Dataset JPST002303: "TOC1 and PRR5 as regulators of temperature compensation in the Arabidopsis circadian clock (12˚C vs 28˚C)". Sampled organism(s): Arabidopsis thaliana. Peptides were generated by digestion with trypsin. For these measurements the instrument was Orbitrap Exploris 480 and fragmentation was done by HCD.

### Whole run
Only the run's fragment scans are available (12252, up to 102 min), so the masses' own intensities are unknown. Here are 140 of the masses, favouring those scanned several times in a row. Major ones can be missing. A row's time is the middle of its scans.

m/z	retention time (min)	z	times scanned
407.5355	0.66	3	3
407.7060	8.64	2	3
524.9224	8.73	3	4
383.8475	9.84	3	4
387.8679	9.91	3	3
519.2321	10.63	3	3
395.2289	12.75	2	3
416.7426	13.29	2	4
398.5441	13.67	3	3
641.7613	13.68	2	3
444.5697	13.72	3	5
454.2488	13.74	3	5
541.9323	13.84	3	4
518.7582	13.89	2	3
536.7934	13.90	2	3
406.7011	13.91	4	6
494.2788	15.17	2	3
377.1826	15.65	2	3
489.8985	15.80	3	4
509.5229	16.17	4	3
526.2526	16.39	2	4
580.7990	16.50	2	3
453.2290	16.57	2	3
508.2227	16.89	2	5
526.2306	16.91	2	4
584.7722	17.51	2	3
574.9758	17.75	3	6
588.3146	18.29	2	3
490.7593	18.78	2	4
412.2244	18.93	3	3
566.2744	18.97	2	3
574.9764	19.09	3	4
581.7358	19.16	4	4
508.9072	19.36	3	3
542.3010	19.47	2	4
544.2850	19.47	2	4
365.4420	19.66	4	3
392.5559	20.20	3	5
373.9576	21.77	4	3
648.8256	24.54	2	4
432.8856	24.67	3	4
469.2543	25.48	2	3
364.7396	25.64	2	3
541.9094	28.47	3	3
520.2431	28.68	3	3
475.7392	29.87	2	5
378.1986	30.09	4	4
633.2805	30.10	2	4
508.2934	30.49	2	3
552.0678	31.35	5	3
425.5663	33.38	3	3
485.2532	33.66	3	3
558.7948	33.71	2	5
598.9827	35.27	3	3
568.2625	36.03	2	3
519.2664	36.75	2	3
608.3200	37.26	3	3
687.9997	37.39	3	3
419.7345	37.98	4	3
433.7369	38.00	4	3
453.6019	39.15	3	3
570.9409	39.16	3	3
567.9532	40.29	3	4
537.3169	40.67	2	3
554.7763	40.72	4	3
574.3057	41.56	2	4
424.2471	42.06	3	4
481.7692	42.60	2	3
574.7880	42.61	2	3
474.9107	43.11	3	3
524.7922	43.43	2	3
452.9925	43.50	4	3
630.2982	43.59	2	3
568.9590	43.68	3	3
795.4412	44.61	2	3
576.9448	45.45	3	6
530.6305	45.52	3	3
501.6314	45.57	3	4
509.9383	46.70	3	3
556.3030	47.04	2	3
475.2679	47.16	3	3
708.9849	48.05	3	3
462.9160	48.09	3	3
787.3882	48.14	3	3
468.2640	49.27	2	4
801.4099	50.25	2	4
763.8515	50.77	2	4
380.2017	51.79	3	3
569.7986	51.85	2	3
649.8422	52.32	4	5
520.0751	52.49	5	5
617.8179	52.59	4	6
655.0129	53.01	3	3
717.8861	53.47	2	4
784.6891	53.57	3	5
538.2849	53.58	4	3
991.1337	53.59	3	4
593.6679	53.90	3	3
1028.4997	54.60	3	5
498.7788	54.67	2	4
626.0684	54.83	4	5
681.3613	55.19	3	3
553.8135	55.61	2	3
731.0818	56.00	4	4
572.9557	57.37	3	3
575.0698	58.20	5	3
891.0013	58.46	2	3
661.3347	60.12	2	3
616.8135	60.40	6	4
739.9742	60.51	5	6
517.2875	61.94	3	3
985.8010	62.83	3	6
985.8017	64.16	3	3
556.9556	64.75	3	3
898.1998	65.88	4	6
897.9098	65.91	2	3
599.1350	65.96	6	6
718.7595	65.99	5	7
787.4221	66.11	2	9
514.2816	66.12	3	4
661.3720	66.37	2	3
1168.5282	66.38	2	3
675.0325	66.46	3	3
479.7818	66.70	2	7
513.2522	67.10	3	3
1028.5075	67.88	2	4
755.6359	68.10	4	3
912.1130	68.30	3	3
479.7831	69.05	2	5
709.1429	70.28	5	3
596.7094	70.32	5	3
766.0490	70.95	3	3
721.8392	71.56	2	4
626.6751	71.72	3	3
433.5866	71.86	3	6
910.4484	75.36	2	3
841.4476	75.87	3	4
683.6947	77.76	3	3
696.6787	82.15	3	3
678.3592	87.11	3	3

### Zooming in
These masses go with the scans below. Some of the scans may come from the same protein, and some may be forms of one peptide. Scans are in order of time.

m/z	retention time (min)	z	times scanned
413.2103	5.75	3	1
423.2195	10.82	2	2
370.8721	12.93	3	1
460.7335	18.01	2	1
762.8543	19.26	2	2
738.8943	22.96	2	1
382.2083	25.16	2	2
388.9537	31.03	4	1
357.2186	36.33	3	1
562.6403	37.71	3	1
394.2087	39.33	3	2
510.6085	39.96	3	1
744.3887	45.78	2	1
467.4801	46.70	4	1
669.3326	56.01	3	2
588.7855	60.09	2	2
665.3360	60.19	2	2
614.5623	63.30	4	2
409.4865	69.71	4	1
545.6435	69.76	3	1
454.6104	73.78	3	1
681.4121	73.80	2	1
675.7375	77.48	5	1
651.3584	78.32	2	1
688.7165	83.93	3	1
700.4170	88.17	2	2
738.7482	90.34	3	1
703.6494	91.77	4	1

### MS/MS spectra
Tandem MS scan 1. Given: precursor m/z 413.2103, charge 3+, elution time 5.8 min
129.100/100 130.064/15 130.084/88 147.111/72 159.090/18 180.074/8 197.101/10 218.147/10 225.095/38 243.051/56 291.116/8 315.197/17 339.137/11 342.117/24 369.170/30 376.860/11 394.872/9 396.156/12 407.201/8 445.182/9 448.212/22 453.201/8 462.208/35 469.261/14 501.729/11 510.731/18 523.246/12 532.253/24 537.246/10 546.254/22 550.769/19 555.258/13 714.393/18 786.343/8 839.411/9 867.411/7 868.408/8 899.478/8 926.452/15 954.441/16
Annotation:
y1-H2O 129.10
y1-NH3 130.08
y1 147.11
immonium W 159.09
a2 197.10
y2 218.15
b2 225.10
y3 315.20
b3 339.14
b7²⁺ 369.17
b4 396.16
precursor-H2O³⁺ 407.20
b8-H2O²⁺ 453.20
b8²⁺ 462.21
b9-H2O²⁺ 501.73
b9²⁺ 510.73
b10-H2O²⁺ 537.25
b10²⁺ 546.25
y6 714.39
y8 899.48
Assignment: HSNGQGRWPAK
How sure: 0.99
Not ruled out: nothing close
Source protein: Large ribosomal subunit protein uL22z (RPL17A, Q93VI3) (or a close relative)

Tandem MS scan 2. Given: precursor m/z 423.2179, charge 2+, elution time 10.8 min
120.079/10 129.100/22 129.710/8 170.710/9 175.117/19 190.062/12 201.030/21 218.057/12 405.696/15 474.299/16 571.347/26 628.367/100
Annotation:
y1 175.12
a2 190.06
b2 218.06
y4 474.30
y5 571.35
y6 628.37
Assignment: GC[+57.0215]GPTVVR
How sure: 0.99
Not ruled out: nothing close
Source protein: Mitochondrial dicarboxylate/tricarboxylate transporter DTC (DTC, Q9C5M0)

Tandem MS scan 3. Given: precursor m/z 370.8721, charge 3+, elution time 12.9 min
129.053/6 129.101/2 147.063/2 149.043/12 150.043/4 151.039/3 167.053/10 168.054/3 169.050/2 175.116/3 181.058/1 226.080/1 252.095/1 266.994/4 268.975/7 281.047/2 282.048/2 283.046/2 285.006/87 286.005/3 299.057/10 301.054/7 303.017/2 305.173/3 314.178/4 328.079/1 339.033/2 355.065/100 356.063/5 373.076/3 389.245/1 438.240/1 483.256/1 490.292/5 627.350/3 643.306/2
Annotation:
y1 175.12
b2-NH3 226.08
y5-H2O²⁺ 305.17
y5²⁺ 314.18
y3 389.25
y9-NH3²⁺ 483.26
y4 490.29
y5 627.35
Assignment: QNAGIHTTIR
How sure: 0.90
Not ruled out: nothing close
Source protein: Large ribosomal subunit protein bL19cy (At5g47190, Q8RXX5) (or a close relative)

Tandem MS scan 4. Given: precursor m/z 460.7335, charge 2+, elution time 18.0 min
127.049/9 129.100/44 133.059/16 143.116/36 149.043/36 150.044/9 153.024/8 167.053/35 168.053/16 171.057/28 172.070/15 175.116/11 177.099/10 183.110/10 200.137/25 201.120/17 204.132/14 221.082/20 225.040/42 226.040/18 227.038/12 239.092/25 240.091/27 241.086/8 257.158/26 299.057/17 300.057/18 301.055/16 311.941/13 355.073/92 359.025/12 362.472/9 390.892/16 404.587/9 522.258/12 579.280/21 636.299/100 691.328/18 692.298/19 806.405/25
Annotation:
y1-H2O 129.10
b3 172.07
y2 204.13
y6 522.26
y7 579.28
y8 636.30
y10 806.41
Assignment: GGGIGGGGGFGK
How sure: 0.99
Not ruled out: nothing close
Source protein: Transmembrane protein (KRATOS, Q9LW52)

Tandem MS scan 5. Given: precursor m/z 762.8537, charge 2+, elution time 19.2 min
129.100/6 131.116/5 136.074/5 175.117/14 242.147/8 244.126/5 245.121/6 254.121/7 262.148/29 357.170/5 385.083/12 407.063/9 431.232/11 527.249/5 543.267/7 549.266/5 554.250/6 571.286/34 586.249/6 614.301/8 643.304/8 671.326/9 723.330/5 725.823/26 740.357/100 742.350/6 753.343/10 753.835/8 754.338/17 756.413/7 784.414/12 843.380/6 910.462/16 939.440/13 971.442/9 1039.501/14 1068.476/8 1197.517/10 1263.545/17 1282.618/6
Annotation: none made
Assignment: none found

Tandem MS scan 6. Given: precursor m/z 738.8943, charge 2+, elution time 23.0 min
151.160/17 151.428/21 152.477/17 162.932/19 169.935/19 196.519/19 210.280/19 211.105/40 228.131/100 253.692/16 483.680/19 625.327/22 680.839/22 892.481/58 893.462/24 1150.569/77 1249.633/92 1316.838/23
Annotation:
b2-NH3 211.11
b2 228.13
y11²⁺ 625.33
y12-NH3²⁺ 680.84
y7 892.48
y10 1150.57
y11 1249.63
Assignment: VQVGNSPVYKTER
How sure: 0.90
Not ruled out: nothing close
Source protein: non-specific serine/threonine protein kinase (AXX17_At3g03350, A0A384KXE3)

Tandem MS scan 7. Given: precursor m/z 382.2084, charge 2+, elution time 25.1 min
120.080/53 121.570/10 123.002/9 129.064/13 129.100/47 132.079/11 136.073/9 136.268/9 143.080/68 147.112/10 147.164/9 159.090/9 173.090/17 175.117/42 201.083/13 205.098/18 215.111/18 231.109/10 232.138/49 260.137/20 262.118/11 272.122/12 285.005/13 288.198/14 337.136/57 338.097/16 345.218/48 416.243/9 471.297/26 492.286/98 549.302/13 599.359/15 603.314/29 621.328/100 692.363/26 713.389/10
Annotation:
immonium F 120.08
b2 143.08
internal-AE-CO 173.09
y1 175.12
internal-AE 201.08
y2-NH3 215.11
y2 232.14
b3 272.12
y3 345.22
y4 492.29
y5-H2O 603.31
y5 621.33
y6 692.36
Assignment: AAEFLGR
How sure: 0.99
Not ruled out: nothing close
Source protein: Eukaryotic translation initiation factor 4G (EIF4G, Q76E23)

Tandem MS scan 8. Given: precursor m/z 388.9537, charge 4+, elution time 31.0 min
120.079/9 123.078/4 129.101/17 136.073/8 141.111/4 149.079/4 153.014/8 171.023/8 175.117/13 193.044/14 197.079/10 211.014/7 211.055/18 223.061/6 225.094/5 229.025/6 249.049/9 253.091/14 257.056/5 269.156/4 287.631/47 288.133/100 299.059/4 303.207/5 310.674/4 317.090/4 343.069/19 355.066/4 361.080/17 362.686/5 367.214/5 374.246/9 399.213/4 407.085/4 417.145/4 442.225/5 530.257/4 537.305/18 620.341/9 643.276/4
Annotation:
immonium F 120.08
immonium Y 136.07
y1 175.12
y4²⁺ 269.16
y2 303.21
y6-CH4SO²⁺ 367.21
y3 374.25
y6²⁺ 399.21
y10³⁺ 442.23
y8²⁺ 530.26
y4 537.31
y5-CH4SO 620.34
Assignment: IDHKFDLM[+15.9949]YAKR
How sure: 0.90
Not ruled out: nothing close
Source protein: Tubulin alpha-2 chain (TUBA2, B9DGT7) (or a close relative)

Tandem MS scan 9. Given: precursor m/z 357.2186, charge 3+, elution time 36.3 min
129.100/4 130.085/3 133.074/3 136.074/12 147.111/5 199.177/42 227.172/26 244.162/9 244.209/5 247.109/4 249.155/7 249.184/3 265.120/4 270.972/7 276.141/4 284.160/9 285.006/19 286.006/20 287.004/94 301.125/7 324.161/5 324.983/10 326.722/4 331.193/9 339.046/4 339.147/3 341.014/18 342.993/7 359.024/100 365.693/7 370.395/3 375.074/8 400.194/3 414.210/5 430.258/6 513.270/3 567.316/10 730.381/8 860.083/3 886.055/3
Annotation:
y1-H2O 129.10
y1-NH3 130.09
immonium Y 136.07
y1 147.11
a2 199.18
b2 227.17
y2 244.16
y5²⁺ 284.16
internal-HVS 324.16
y3 331.19
y6²⁺ 365.69
internal-YHV 400.19
internal-LYH 414.21
y4 430.26
y5 567.32
y6 730.38
Assignment: LILYHVSPK
How sure: 0.99
Not ruled out: nothing close
Source protein: Fasciclin-like arabinogalactan protein 13 (FLA13, Q9FFH6) (or a close relative)

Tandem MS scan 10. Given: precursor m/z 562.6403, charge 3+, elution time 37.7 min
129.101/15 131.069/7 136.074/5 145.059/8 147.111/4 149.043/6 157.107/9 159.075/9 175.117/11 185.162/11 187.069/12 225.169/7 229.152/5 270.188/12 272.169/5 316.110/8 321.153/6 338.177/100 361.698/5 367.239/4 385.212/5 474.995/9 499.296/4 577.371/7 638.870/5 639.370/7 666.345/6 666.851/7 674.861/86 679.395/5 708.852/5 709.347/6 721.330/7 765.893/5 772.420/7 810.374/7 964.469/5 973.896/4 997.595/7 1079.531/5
Annotation:
immonium Y 136.07
internal-SG 145.06
y1-H2O 157.11
y1 175.12
b2 270.19
y2-NH3 321.15
y2 338.18
y5²⁺ 361.70
b3 367.24
internal-DRI 385.21
b5 577.37
b12-NH3²⁺ 666.35
b12-NH3²⁺ isotope 666.85
b12²⁺ 674.86
y12²⁺ 708.85
y12²⁺ isotope 709.35
Assignment: RLPPIQSGDRIDYR
How sure: 0.90
Not ruled out: nothing close
Source protein: Small ribosomal subunit protein bS18c (rps18, P56807)

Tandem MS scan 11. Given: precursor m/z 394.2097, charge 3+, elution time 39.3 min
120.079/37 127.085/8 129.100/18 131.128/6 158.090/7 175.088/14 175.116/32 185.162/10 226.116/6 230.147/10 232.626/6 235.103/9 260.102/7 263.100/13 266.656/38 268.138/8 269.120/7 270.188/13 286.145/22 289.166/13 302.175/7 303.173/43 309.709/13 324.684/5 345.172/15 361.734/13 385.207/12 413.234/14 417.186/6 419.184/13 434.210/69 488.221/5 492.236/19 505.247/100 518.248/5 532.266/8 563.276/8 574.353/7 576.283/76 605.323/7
Annotation:
immonium F 120.08
y1-NH3 158.09
y1 175.12
b2 230.15
internal-DF-CO 235.10
internal-MQ 260.10
internal-DF 263.10
y2-NH3 286.15
y2 303.17
b3 345.17
y3-NH3 417.19
y3 434.21
y4-NH3 488.22
b4 492.24
y4 505.25
y5 576.28
b5 605.32
Assignment: TKDFLAAMQR
How sure: 0.99
Not ruled out: nothing close
Source protein: Large ribosomal subunit protein uL4c (RPL4, O50061)

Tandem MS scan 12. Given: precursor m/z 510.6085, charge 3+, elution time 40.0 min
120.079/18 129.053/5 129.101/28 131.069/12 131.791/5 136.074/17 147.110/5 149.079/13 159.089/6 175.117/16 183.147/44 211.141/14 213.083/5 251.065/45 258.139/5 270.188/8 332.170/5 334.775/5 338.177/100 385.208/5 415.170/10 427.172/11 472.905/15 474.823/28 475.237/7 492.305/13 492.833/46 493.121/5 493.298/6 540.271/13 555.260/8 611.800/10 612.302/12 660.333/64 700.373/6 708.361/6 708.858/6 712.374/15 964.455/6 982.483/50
Compared with scan 10, the neutral mass is about 156.10 Da lighter. Recurring here: scan 10's y1, y2 and y12²⁺. Moved by the same mass: that scan's b3 to 211.14 (b2 here).
Annotation:
immonium Y 136.07
y1 175.12
a2 183.15
b2 211.14
y2 338.18
y12³⁺ 472.91
y9²⁺ 555.26
y10²⁺ 611.80
y10²⁺ isotope 612.30
y11²⁺ 660.33
y12²⁺ 708.86
Assignment: LPPIQSGDRIDYR
How sure: 0.90
Not ruled out: nothing close
Source protein: Small ribosomal subunit protein bS18c (rps18, P56807)

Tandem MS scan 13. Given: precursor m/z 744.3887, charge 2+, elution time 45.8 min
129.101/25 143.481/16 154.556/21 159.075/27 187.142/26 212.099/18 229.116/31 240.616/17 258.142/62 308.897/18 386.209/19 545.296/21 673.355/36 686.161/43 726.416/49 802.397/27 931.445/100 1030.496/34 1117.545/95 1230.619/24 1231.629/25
Annotation:
b2 159.08
internal-VE 229.12
b3 258.14
y5 545.30
y7 673.36
y8 802.40
y9 931.45
b11 1030.50
y12 1230.62
y12 isotope 1231.63
Assignment: TGVLSVEEGASSPVR
How sure: 0.99
Not ruled out: nothing close
Source protein: (+)-neomenthol dehydrogenase (SDR1, Q9M2E2)

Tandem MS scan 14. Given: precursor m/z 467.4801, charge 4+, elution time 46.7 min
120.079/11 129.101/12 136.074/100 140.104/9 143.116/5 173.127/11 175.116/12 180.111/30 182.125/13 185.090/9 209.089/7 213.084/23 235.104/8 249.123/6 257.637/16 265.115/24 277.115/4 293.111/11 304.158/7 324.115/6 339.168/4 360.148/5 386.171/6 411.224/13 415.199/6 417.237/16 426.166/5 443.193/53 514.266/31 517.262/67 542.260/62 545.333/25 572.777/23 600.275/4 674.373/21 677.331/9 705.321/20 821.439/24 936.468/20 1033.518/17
Annotation:
immonium F 120.08
immonium Y 136.07
y1 175.12
internal-PD-CO 185.09
internal-PD 213.08
internal-YE-CO 265.12
internal-FE 277.12
internal-YE 293.11
y2 304.16
internal-PDF 360.15
b3 386.17
y6²⁺ 411.22
a4 415.20
y3 417.24
b4-NH3 426.17
b4 443.19
a5 514.27
y8²⁺ 517.26
b5 542.26
y4 545.33
y9-H2O²⁺ 572.78
y5 674.37
a6 677.33
b6 705.32
y6 821.44
y7 936.47
y8 1033.52
Assignment: NRDGVYEPDFEKLER
How sure: 0.99
Not ruled out: nothing close
Source protein: Chlorophyll a-b binding protein, chloroplastic (AN1_LOCUS1714, A0A654EA44)

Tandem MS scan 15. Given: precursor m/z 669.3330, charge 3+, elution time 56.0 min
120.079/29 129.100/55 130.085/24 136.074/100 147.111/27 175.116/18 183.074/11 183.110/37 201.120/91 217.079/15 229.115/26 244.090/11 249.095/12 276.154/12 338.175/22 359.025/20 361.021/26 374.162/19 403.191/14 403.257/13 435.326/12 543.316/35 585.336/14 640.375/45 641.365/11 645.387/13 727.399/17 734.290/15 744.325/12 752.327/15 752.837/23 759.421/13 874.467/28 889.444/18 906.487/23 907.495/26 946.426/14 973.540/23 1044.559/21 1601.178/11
Annotation:
immonium F 120.08
immonium Y 136.07
y1 175.12
a2 201.12
b2 229.12
b3-H2O 374.16
y5 543.32
y6 640.38
y7 727.40
y8 874.47
y9 973.54
y10 1044.56
Assignment: EVYAC[+57.0215]TTHAVFSPPAISR
How sure: 0.90
Not ruled out: nothing close
Source protein: Ribose-phosphate pyrophosphokinase 5, chloroplastic (PRS5, O64888)

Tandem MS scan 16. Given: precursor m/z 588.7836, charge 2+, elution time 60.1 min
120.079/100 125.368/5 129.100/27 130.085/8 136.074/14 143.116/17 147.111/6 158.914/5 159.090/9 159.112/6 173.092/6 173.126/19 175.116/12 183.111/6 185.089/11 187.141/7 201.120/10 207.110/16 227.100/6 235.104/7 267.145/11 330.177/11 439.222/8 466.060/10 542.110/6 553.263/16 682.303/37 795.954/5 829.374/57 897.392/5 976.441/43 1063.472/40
Annotation:
immonium F 120.08
immonium Y 136.07
a2 173.13
y1 175.12
b2-H2O 183.11
b2 201.12
internal-SF-CO 207.11
internal-SF 235.10
b3-H2O 330.18
y3 439.22
y4 553.26
y5 682.30
y6 829.37
y7 976.44
y8 1063.47
Assignment: LSFFENYTR
How sure: 0.90
Not ruled out: nothing close
Source protein: Succinate dehydrogenase subunit 6, mitochondrial (SDH6, Q941A6)

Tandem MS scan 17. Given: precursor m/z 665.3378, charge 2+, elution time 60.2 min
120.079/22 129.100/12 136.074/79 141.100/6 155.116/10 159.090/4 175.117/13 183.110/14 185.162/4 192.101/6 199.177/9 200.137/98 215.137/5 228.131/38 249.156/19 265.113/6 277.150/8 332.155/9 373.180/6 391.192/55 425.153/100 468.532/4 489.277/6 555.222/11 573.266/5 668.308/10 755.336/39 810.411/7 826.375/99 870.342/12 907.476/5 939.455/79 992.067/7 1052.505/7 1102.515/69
Annotation:
immonium Y 136.07
y1 175.12
a2 200.14
b2 228.13
internal-LY-CO 249.16
internal-LY 277.15
b3-H2O 373.18
b3 391.19
y4 555.22
y5 668.31
y6 755.34
y7 826.38
y8 939.46
y9 1102.52
Assignment: NLYIASIC[+57.0215]YGR
How sure: 0.99
Not ruled out: nothing close
Source protein: non-specific serine/threonine protein kinase (AXX17_At3g03350, A0A384KXE3)

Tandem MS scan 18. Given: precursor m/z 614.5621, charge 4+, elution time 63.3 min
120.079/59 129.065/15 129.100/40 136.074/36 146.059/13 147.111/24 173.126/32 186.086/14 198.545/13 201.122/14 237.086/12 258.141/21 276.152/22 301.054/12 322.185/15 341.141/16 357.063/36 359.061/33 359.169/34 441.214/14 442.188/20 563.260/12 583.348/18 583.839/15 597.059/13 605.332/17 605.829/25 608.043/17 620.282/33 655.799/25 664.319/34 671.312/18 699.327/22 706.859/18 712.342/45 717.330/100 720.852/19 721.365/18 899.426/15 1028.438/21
Annotation:
immonium F 120.08
y1-H2O 129.10
y1 147.11
internal-GQ 186.09
y2-H2O 258.14
y2 276.15
internal-PEN 341.14
y7²⁺ 359.17
b4 441.21
internal-PGTAD 442.19
y5 563.26
y6 620.28
b12-NH3²⁺ 655.80
b12²⁺ 664.32
y7-H2O 699.33
b7 712.34
y7 717.33
b13²⁺ 720.85
Assignment: GFVHGDVKPENFLLGQPGTADEK
How sure: 0.90
Not ruled out: nothing close
Source protein: non-specific serine/threonine protein kinase (AXX17_At3g03350, A0A384KXE3)

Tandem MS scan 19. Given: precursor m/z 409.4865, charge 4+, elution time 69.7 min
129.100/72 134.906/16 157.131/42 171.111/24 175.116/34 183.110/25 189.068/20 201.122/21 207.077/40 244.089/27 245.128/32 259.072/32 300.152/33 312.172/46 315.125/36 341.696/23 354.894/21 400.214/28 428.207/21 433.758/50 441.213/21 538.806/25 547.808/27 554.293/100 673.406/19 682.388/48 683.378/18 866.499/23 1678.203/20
Annotation:
b2 171.11
y1 175.12
internal-GAD 244.09
internal-DAI 300.15
y2 312.17
internal-GADA 315.13
y5²⁺ 341.70
a5 400.21
b5 428.21
y7²⁺ 433.76
y3 441.21
y9-H2O²⁺ 538.81
y9²⁺ 547.81
y4 554.29
y5 682.39
y7 866.50
Assignment: IGADAIEVALKLEHR
How sure: 0.99
Not ruled out: nothing close
Source protein: non-specific serine/threonine protein kinase (AXX17_At3g03350, A0A384KXE3)

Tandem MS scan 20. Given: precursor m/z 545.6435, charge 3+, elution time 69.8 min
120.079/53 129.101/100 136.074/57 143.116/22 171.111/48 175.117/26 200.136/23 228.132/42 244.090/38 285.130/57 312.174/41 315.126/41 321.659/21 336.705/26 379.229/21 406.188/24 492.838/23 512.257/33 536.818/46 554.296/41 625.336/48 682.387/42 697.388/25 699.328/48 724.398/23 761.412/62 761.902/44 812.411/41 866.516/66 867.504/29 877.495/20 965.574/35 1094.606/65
The same neutral mass as scan 19, at another charge and at about the same time. Recurring here: that scan's b2, y1, y2, y4, y5 and y7.
Annotation:
a2 143.12
b2 171.11
y1 175.12
internal-GAD 244.09
y2 312.17
internal-GADA 315.13
y4 554.30
y5 682.39
y12²⁺ 697.39
y13-NH3²⁺ 724.40
y14²⁺ 761.41
y7 866.52
y8 965.57
y9 1094.61
Assignment: IGADAIEVALKLEHR
How sure: 0.99
Not ruled out: nothing close
Source protein: non-specific serine/threonine protein kinase (AXX17_At3g03350, A0A384KXE3)

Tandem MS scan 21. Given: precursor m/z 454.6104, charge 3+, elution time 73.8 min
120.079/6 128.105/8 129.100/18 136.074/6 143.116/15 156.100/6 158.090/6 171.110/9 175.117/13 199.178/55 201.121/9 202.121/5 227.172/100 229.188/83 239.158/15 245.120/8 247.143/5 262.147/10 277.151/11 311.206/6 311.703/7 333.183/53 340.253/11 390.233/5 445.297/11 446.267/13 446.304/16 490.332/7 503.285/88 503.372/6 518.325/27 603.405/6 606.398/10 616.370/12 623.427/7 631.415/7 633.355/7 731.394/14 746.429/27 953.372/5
Annotation:
immonium Y 136.07
y1-NH3 158.09
y1 175.12
y2-NH3 245.12
y2 262.15
y3 333.18
internal-LYL 390.23
y4 446.27
a4 490.33
y5 503.29
b4 518.33
y6 616.37
b5 631.42
y7 731.39
b6 746.43
Assignment: KLYLIDLGLASR
How sure: 0.99
Not ruled out: nothing close
Source protein: non-specific serine/threonine protein kinase (AXX17_At3g03350, A0A384KXE3)

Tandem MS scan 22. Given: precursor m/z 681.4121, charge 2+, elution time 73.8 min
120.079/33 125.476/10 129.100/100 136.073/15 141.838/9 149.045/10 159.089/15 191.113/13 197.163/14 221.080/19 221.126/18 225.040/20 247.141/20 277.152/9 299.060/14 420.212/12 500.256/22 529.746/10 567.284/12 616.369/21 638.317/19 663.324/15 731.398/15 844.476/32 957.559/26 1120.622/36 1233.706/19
Annotation:
immonium Y 136.07
y6 616.37
y7 731.40
y8 844.48
y9 957.56
y10 1120.62
y11 1233.71
Assignment: KLYLIDLGLASR
How sure: 0.99
Not ruled out: nothing close
Source protein: non-specific serine/threonine protein kinase (AXX17_At3g03350, A0A384KXE3)

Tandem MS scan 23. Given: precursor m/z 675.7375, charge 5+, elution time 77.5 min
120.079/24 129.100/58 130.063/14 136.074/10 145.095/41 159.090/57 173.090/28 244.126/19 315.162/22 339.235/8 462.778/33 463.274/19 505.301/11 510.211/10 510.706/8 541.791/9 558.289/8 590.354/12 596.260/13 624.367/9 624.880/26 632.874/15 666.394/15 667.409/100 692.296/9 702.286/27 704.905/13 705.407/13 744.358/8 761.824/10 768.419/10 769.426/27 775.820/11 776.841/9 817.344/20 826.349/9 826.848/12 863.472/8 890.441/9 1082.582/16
Annotation:
immonium F 120.08
immonium Y 136.07
a2 145.10
immonium W 159.09
b2 173.09
b3 244.13
y3 315.16
internal-KPL 339.24
y9²⁺ 541.79
b11²⁺ 596.26
y12²⁺ 704.91
y12²⁺ isotope 705.41
y6 744.36
y13²⁺ 769.43
b14²⁺ 775.82
b15-H2O²⁺ 817.34
b15²⁺ 826.35
b15²⁺ isotope 826.85
y9 1082.58
Assignment: TAAYGHFGRDDPDFTWEVVKPLKWDKPQA
How sure: 0.90
Not ruled out: nothing close
Source protein: S-adenosylmethionine synthase 1 (SAM1, P23686) (or a close relative)

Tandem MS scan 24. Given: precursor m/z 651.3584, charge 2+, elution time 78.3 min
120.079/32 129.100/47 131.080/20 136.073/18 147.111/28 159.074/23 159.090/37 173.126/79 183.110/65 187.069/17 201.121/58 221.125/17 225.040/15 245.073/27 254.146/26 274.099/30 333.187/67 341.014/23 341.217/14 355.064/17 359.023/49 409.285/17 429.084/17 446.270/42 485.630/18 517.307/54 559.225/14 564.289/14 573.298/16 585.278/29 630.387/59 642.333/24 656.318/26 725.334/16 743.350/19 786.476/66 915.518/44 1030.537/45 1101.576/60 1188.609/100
Annotation:
y1-H2O 129.10
internal-SA-CO 131.08
y1 147.11
internal-SA 159.07
immonium W 159.09
a2 173.13
b2-H2O 183.11
internal-AD 187.07
b2 201.12
internal-DE 245.07
b3-H2O 254.15
internal-SAD 274.10
y2 333.19
y3 446.27
y4 517.31
y5 630.39
y7 786.48
y8 915.52
y9 1030.54
y10 1101.58
y11 1188.61
Assignment: ISADEGVLALWK
How sure: 0.99
Not ruled out: nothing close
Source protein: Mitochondrial dicarboxylate/tricarboxylate transporter DTC (DTC, Q9C5M0)

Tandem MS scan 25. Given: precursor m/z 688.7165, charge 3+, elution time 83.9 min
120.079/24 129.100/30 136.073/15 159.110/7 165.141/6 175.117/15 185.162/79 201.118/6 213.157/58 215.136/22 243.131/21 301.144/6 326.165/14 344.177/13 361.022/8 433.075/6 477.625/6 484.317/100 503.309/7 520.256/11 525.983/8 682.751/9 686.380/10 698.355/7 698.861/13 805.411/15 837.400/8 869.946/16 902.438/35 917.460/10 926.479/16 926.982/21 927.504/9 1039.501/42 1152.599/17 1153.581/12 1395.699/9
Annotation:
y1 175.12
a2 185.16
b2 213.16
internal-TL 215.14
internal-LE 243.13
internal-DPL 326.17
internal-LET 344.18
y4 484.32
y9²⁺ 520.26
y6 686.38
y13²⁺ 698.36
y15²⁺ 805.41
y16²⁺ 869.95
y8 902.44
y17²⁺ 926.48
y17²⁺ isotope 926.98
y9 1039.50
y10 1152.60
y13 1395.70
Assignment: LVLETLGSVLHSESDPLVR
How sure: 0.90
Not ruled out: nothing close
Source protein: TBCC domain-containing protein 1 (AXX17_At3g52470, A0A178VHF8)

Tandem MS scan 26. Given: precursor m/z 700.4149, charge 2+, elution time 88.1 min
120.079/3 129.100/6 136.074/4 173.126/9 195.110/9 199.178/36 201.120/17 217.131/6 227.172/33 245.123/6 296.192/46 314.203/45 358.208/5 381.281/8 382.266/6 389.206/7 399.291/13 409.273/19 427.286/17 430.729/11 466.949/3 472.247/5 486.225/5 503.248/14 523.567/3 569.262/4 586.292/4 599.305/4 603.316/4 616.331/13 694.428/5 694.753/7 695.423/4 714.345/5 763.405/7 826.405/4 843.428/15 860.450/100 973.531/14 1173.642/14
Annotation:
immonium F 120.08
y1-H2O 129.10
internal-LS-CO 173.13
a2 199.18
internal-LS 201.12
internal-PF-CO 217.13
b2 227.17
internal-PF 245.12
b3-H2O 296.19
b3 314.20
internal-LPF 358.21
y3 389.21
a4 399.29
b4-H2O 409.27
b4 427.29
y7²⁺ 430.73
internal-PFLN 472.25
y4-NH3 486.23
y4 503.25
internal-PFLNN 586.29
y5-NH3 599.31
y5 616.33
internal-PFLNNQ 714.35
y6 763.41
y7-NH3 843.43
y7 860.45
y8 973.53
y10 1173.64
Assignment: ILSLLPFLNNQK
How sure: 0.90
Not ruled out: nothing close
Source protein: Small ribosomal subunit protein bS18c (rps18, P56807)

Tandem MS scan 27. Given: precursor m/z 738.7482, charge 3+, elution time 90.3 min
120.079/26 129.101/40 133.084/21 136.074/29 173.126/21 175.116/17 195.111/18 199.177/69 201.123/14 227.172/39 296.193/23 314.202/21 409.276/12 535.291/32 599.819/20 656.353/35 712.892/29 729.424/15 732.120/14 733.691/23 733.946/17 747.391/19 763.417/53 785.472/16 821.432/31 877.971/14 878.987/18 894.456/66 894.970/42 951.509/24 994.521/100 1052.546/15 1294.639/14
Annotation:
immonium F 120.08
y1 175.12
a2 199.18
b2 227.17
b3-H2O 296.19
b3 314.20
b4-H2O 409.28
y9²⁺ 535.29
y11²⁺ 656.35
y12²⁺ 712.89
y13²⁺ 763.42
y15²⁺ 894.46
y17²⁺ 994.52
y9-NH3 1052.55
Assignment: LISIFDTLIEPC[+57.0215]AISRPIR
How sure: 0.90
Not ruled out: nothing close
Source protein: non-specific serine/threonine protein kinase (AXX17_At3g03350, A0A384KXE3)

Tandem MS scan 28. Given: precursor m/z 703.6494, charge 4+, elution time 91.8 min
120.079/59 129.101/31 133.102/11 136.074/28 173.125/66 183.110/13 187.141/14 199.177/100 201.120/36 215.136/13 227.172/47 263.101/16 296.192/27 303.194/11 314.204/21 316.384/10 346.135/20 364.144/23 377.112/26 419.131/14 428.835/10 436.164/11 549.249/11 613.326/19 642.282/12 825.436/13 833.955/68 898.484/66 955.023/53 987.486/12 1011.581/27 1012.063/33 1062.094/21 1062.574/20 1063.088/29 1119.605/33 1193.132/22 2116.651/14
Relative to scan 27, this peptide measures about 597.35 Da heavier. Shared peaks include that scan's b2 and b3. Moved by the same mass, divided by the ion's charge: that scan's y9²⁺ to 833.96 (y15²⁺ here), y11²⁺ to 955.02 (y17²⁺ here), y12²⁺ to 1011.58 (y18²⁺ here), y13²⁺ to 1062.09 (y19²⁺ here), y15²⁺ to 1193.13 (y21²⁺ here).
Annotation:
immonium F 120.08
y1-H2O 129.10
internal-IS-CO 173.13
internal-IS-H2O 183.11
internal-TL-CO 187.14
a2 199.18
internal-IS 201.12
internal-TL 215.14
b2 227.17
internal-FD 263.10
b3-H2O 296.19
b3 314.20
internal-FDT-H2O 346.14
internal-FDT 364.14
y15²⁺ 833.96
y16²⁺ 898.48
y17²⁺ 955.02
y18²⁺ 1011.58
y19²⁺ 1062.09
y20²⁺ 1119.61
y21²⁺ 1193.13
Assignment: LISIFDTLIEPC[+57.0215]AISRPIRIDGALK
How sure: 0.90
Not ruled out: nothing close
Source protein: non-specific serine/threonine protein kinase (AXX17_At3g03350, A0A384KXE3)

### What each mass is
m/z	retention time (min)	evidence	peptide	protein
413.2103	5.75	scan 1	HSNGQGRWPAK	RPL17A (or a close relative)
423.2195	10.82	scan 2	GC[+57.0215]GPTVVR	DTC
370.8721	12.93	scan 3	QNAGIHTTIR	At5g47190 (or a close relative)
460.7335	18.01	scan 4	GGGIGGGGGFGK	KRATOS
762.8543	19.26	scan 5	not assigned	-
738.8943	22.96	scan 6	VQVGNSPVYKTER	non-specific serine/threonine protein kinase (A0A384KXE3)
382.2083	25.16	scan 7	AAEFLGR	EIF4G
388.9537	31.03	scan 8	IDHKFDLM[+15.9949]YAKR	TUBA2 (or a close relative)
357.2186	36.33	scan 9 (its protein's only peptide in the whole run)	LILYHVSPK	FLA13 (or a close relative) (rests on one peptide)
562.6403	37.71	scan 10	RLPPIQSGDRIDYR	rps18
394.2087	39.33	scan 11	TKDFLAAMQR	RPL4
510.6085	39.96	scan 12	LPPIQSGDRIDYR	rps18
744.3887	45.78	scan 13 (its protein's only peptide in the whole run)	TGVLSVEEGASSPVR	SDR1 (rests on one peptide)
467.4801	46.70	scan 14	NRDGVYEPDFEKLER	Chlorophyll a-b binding protein, chloroplastic (A0A654EA44)
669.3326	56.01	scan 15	EVYAC[+57.0215]TTHAVFSPPAISR	PRS5
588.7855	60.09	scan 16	LSFFENYTR	SDH6
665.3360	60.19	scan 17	NLYIASIC[+57.0215]YGR	non-specific serine/threonine protein kinase (A0A384KXE3)
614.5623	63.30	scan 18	GFVHGDVKPENFLLGQPGTADEK	non-specific serine/threonine protein kinase (A0A384KXE3)
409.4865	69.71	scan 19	IGADAIEVALKLEHR	non-specific serine/threonine protein kinase (A0A384KXE3)
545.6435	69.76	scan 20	IGADAIEVALKLEHR	non-specific serine/threonine protein kinase (A0A384KXE3)
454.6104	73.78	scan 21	KLYLIDLGLASR	non-specific serine/threonine protein kinase (A0A384KXE3)
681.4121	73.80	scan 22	KLYLIDLGLASR	non-specific serine/threonine protein kinase (A0A384KXE3)
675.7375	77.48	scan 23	TAAYGHFGRDDPDFTWEVVKPLKWDKPQA	SAM1 (or a close relative)
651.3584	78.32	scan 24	ISADEGVLALWK	DTC
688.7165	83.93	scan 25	LVLETLGSVLHSESDPLVR	TBCC domain-containing protein 1 (A0A178VHF8)
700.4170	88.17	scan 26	ILSLLPFLNNQK	rps18
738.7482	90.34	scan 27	LISIFDTLIEPC[+57.0215]AISRPIR	non-specific serine/threonine protein kinase (A0A384KXE3)
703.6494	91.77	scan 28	LISIFDTLIEPC[+57.0215]AISRPIRIDGALK	non-specific serine/threonine protein kinase (A0A384KXE3)

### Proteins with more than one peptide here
- Scans 2 and 24: 2 peptides of Mitochondrial dicarboxylate/tricarboxylate transporter DTC (DTC, Q9C5M0). These scans cover residues 157-176 of its 298 residues.
- Scans 6, 17, 18, 19, 20, 21, 22, 27 and 28: 7 peptides of non-specific serine/threonine protein kinase (AXX17_At3g03350, A0A384KXE3). These scans cover residues 132-144, 167-181, 264-298, 410-434 and 688-698 of its 701 residues.
- Scans 10, 12 and 26: 3 peptides of Small ribosomal subunit protein bS18c (rps18, P56807). These scans cover residues 18-31 and 71-82 of its 101 residues.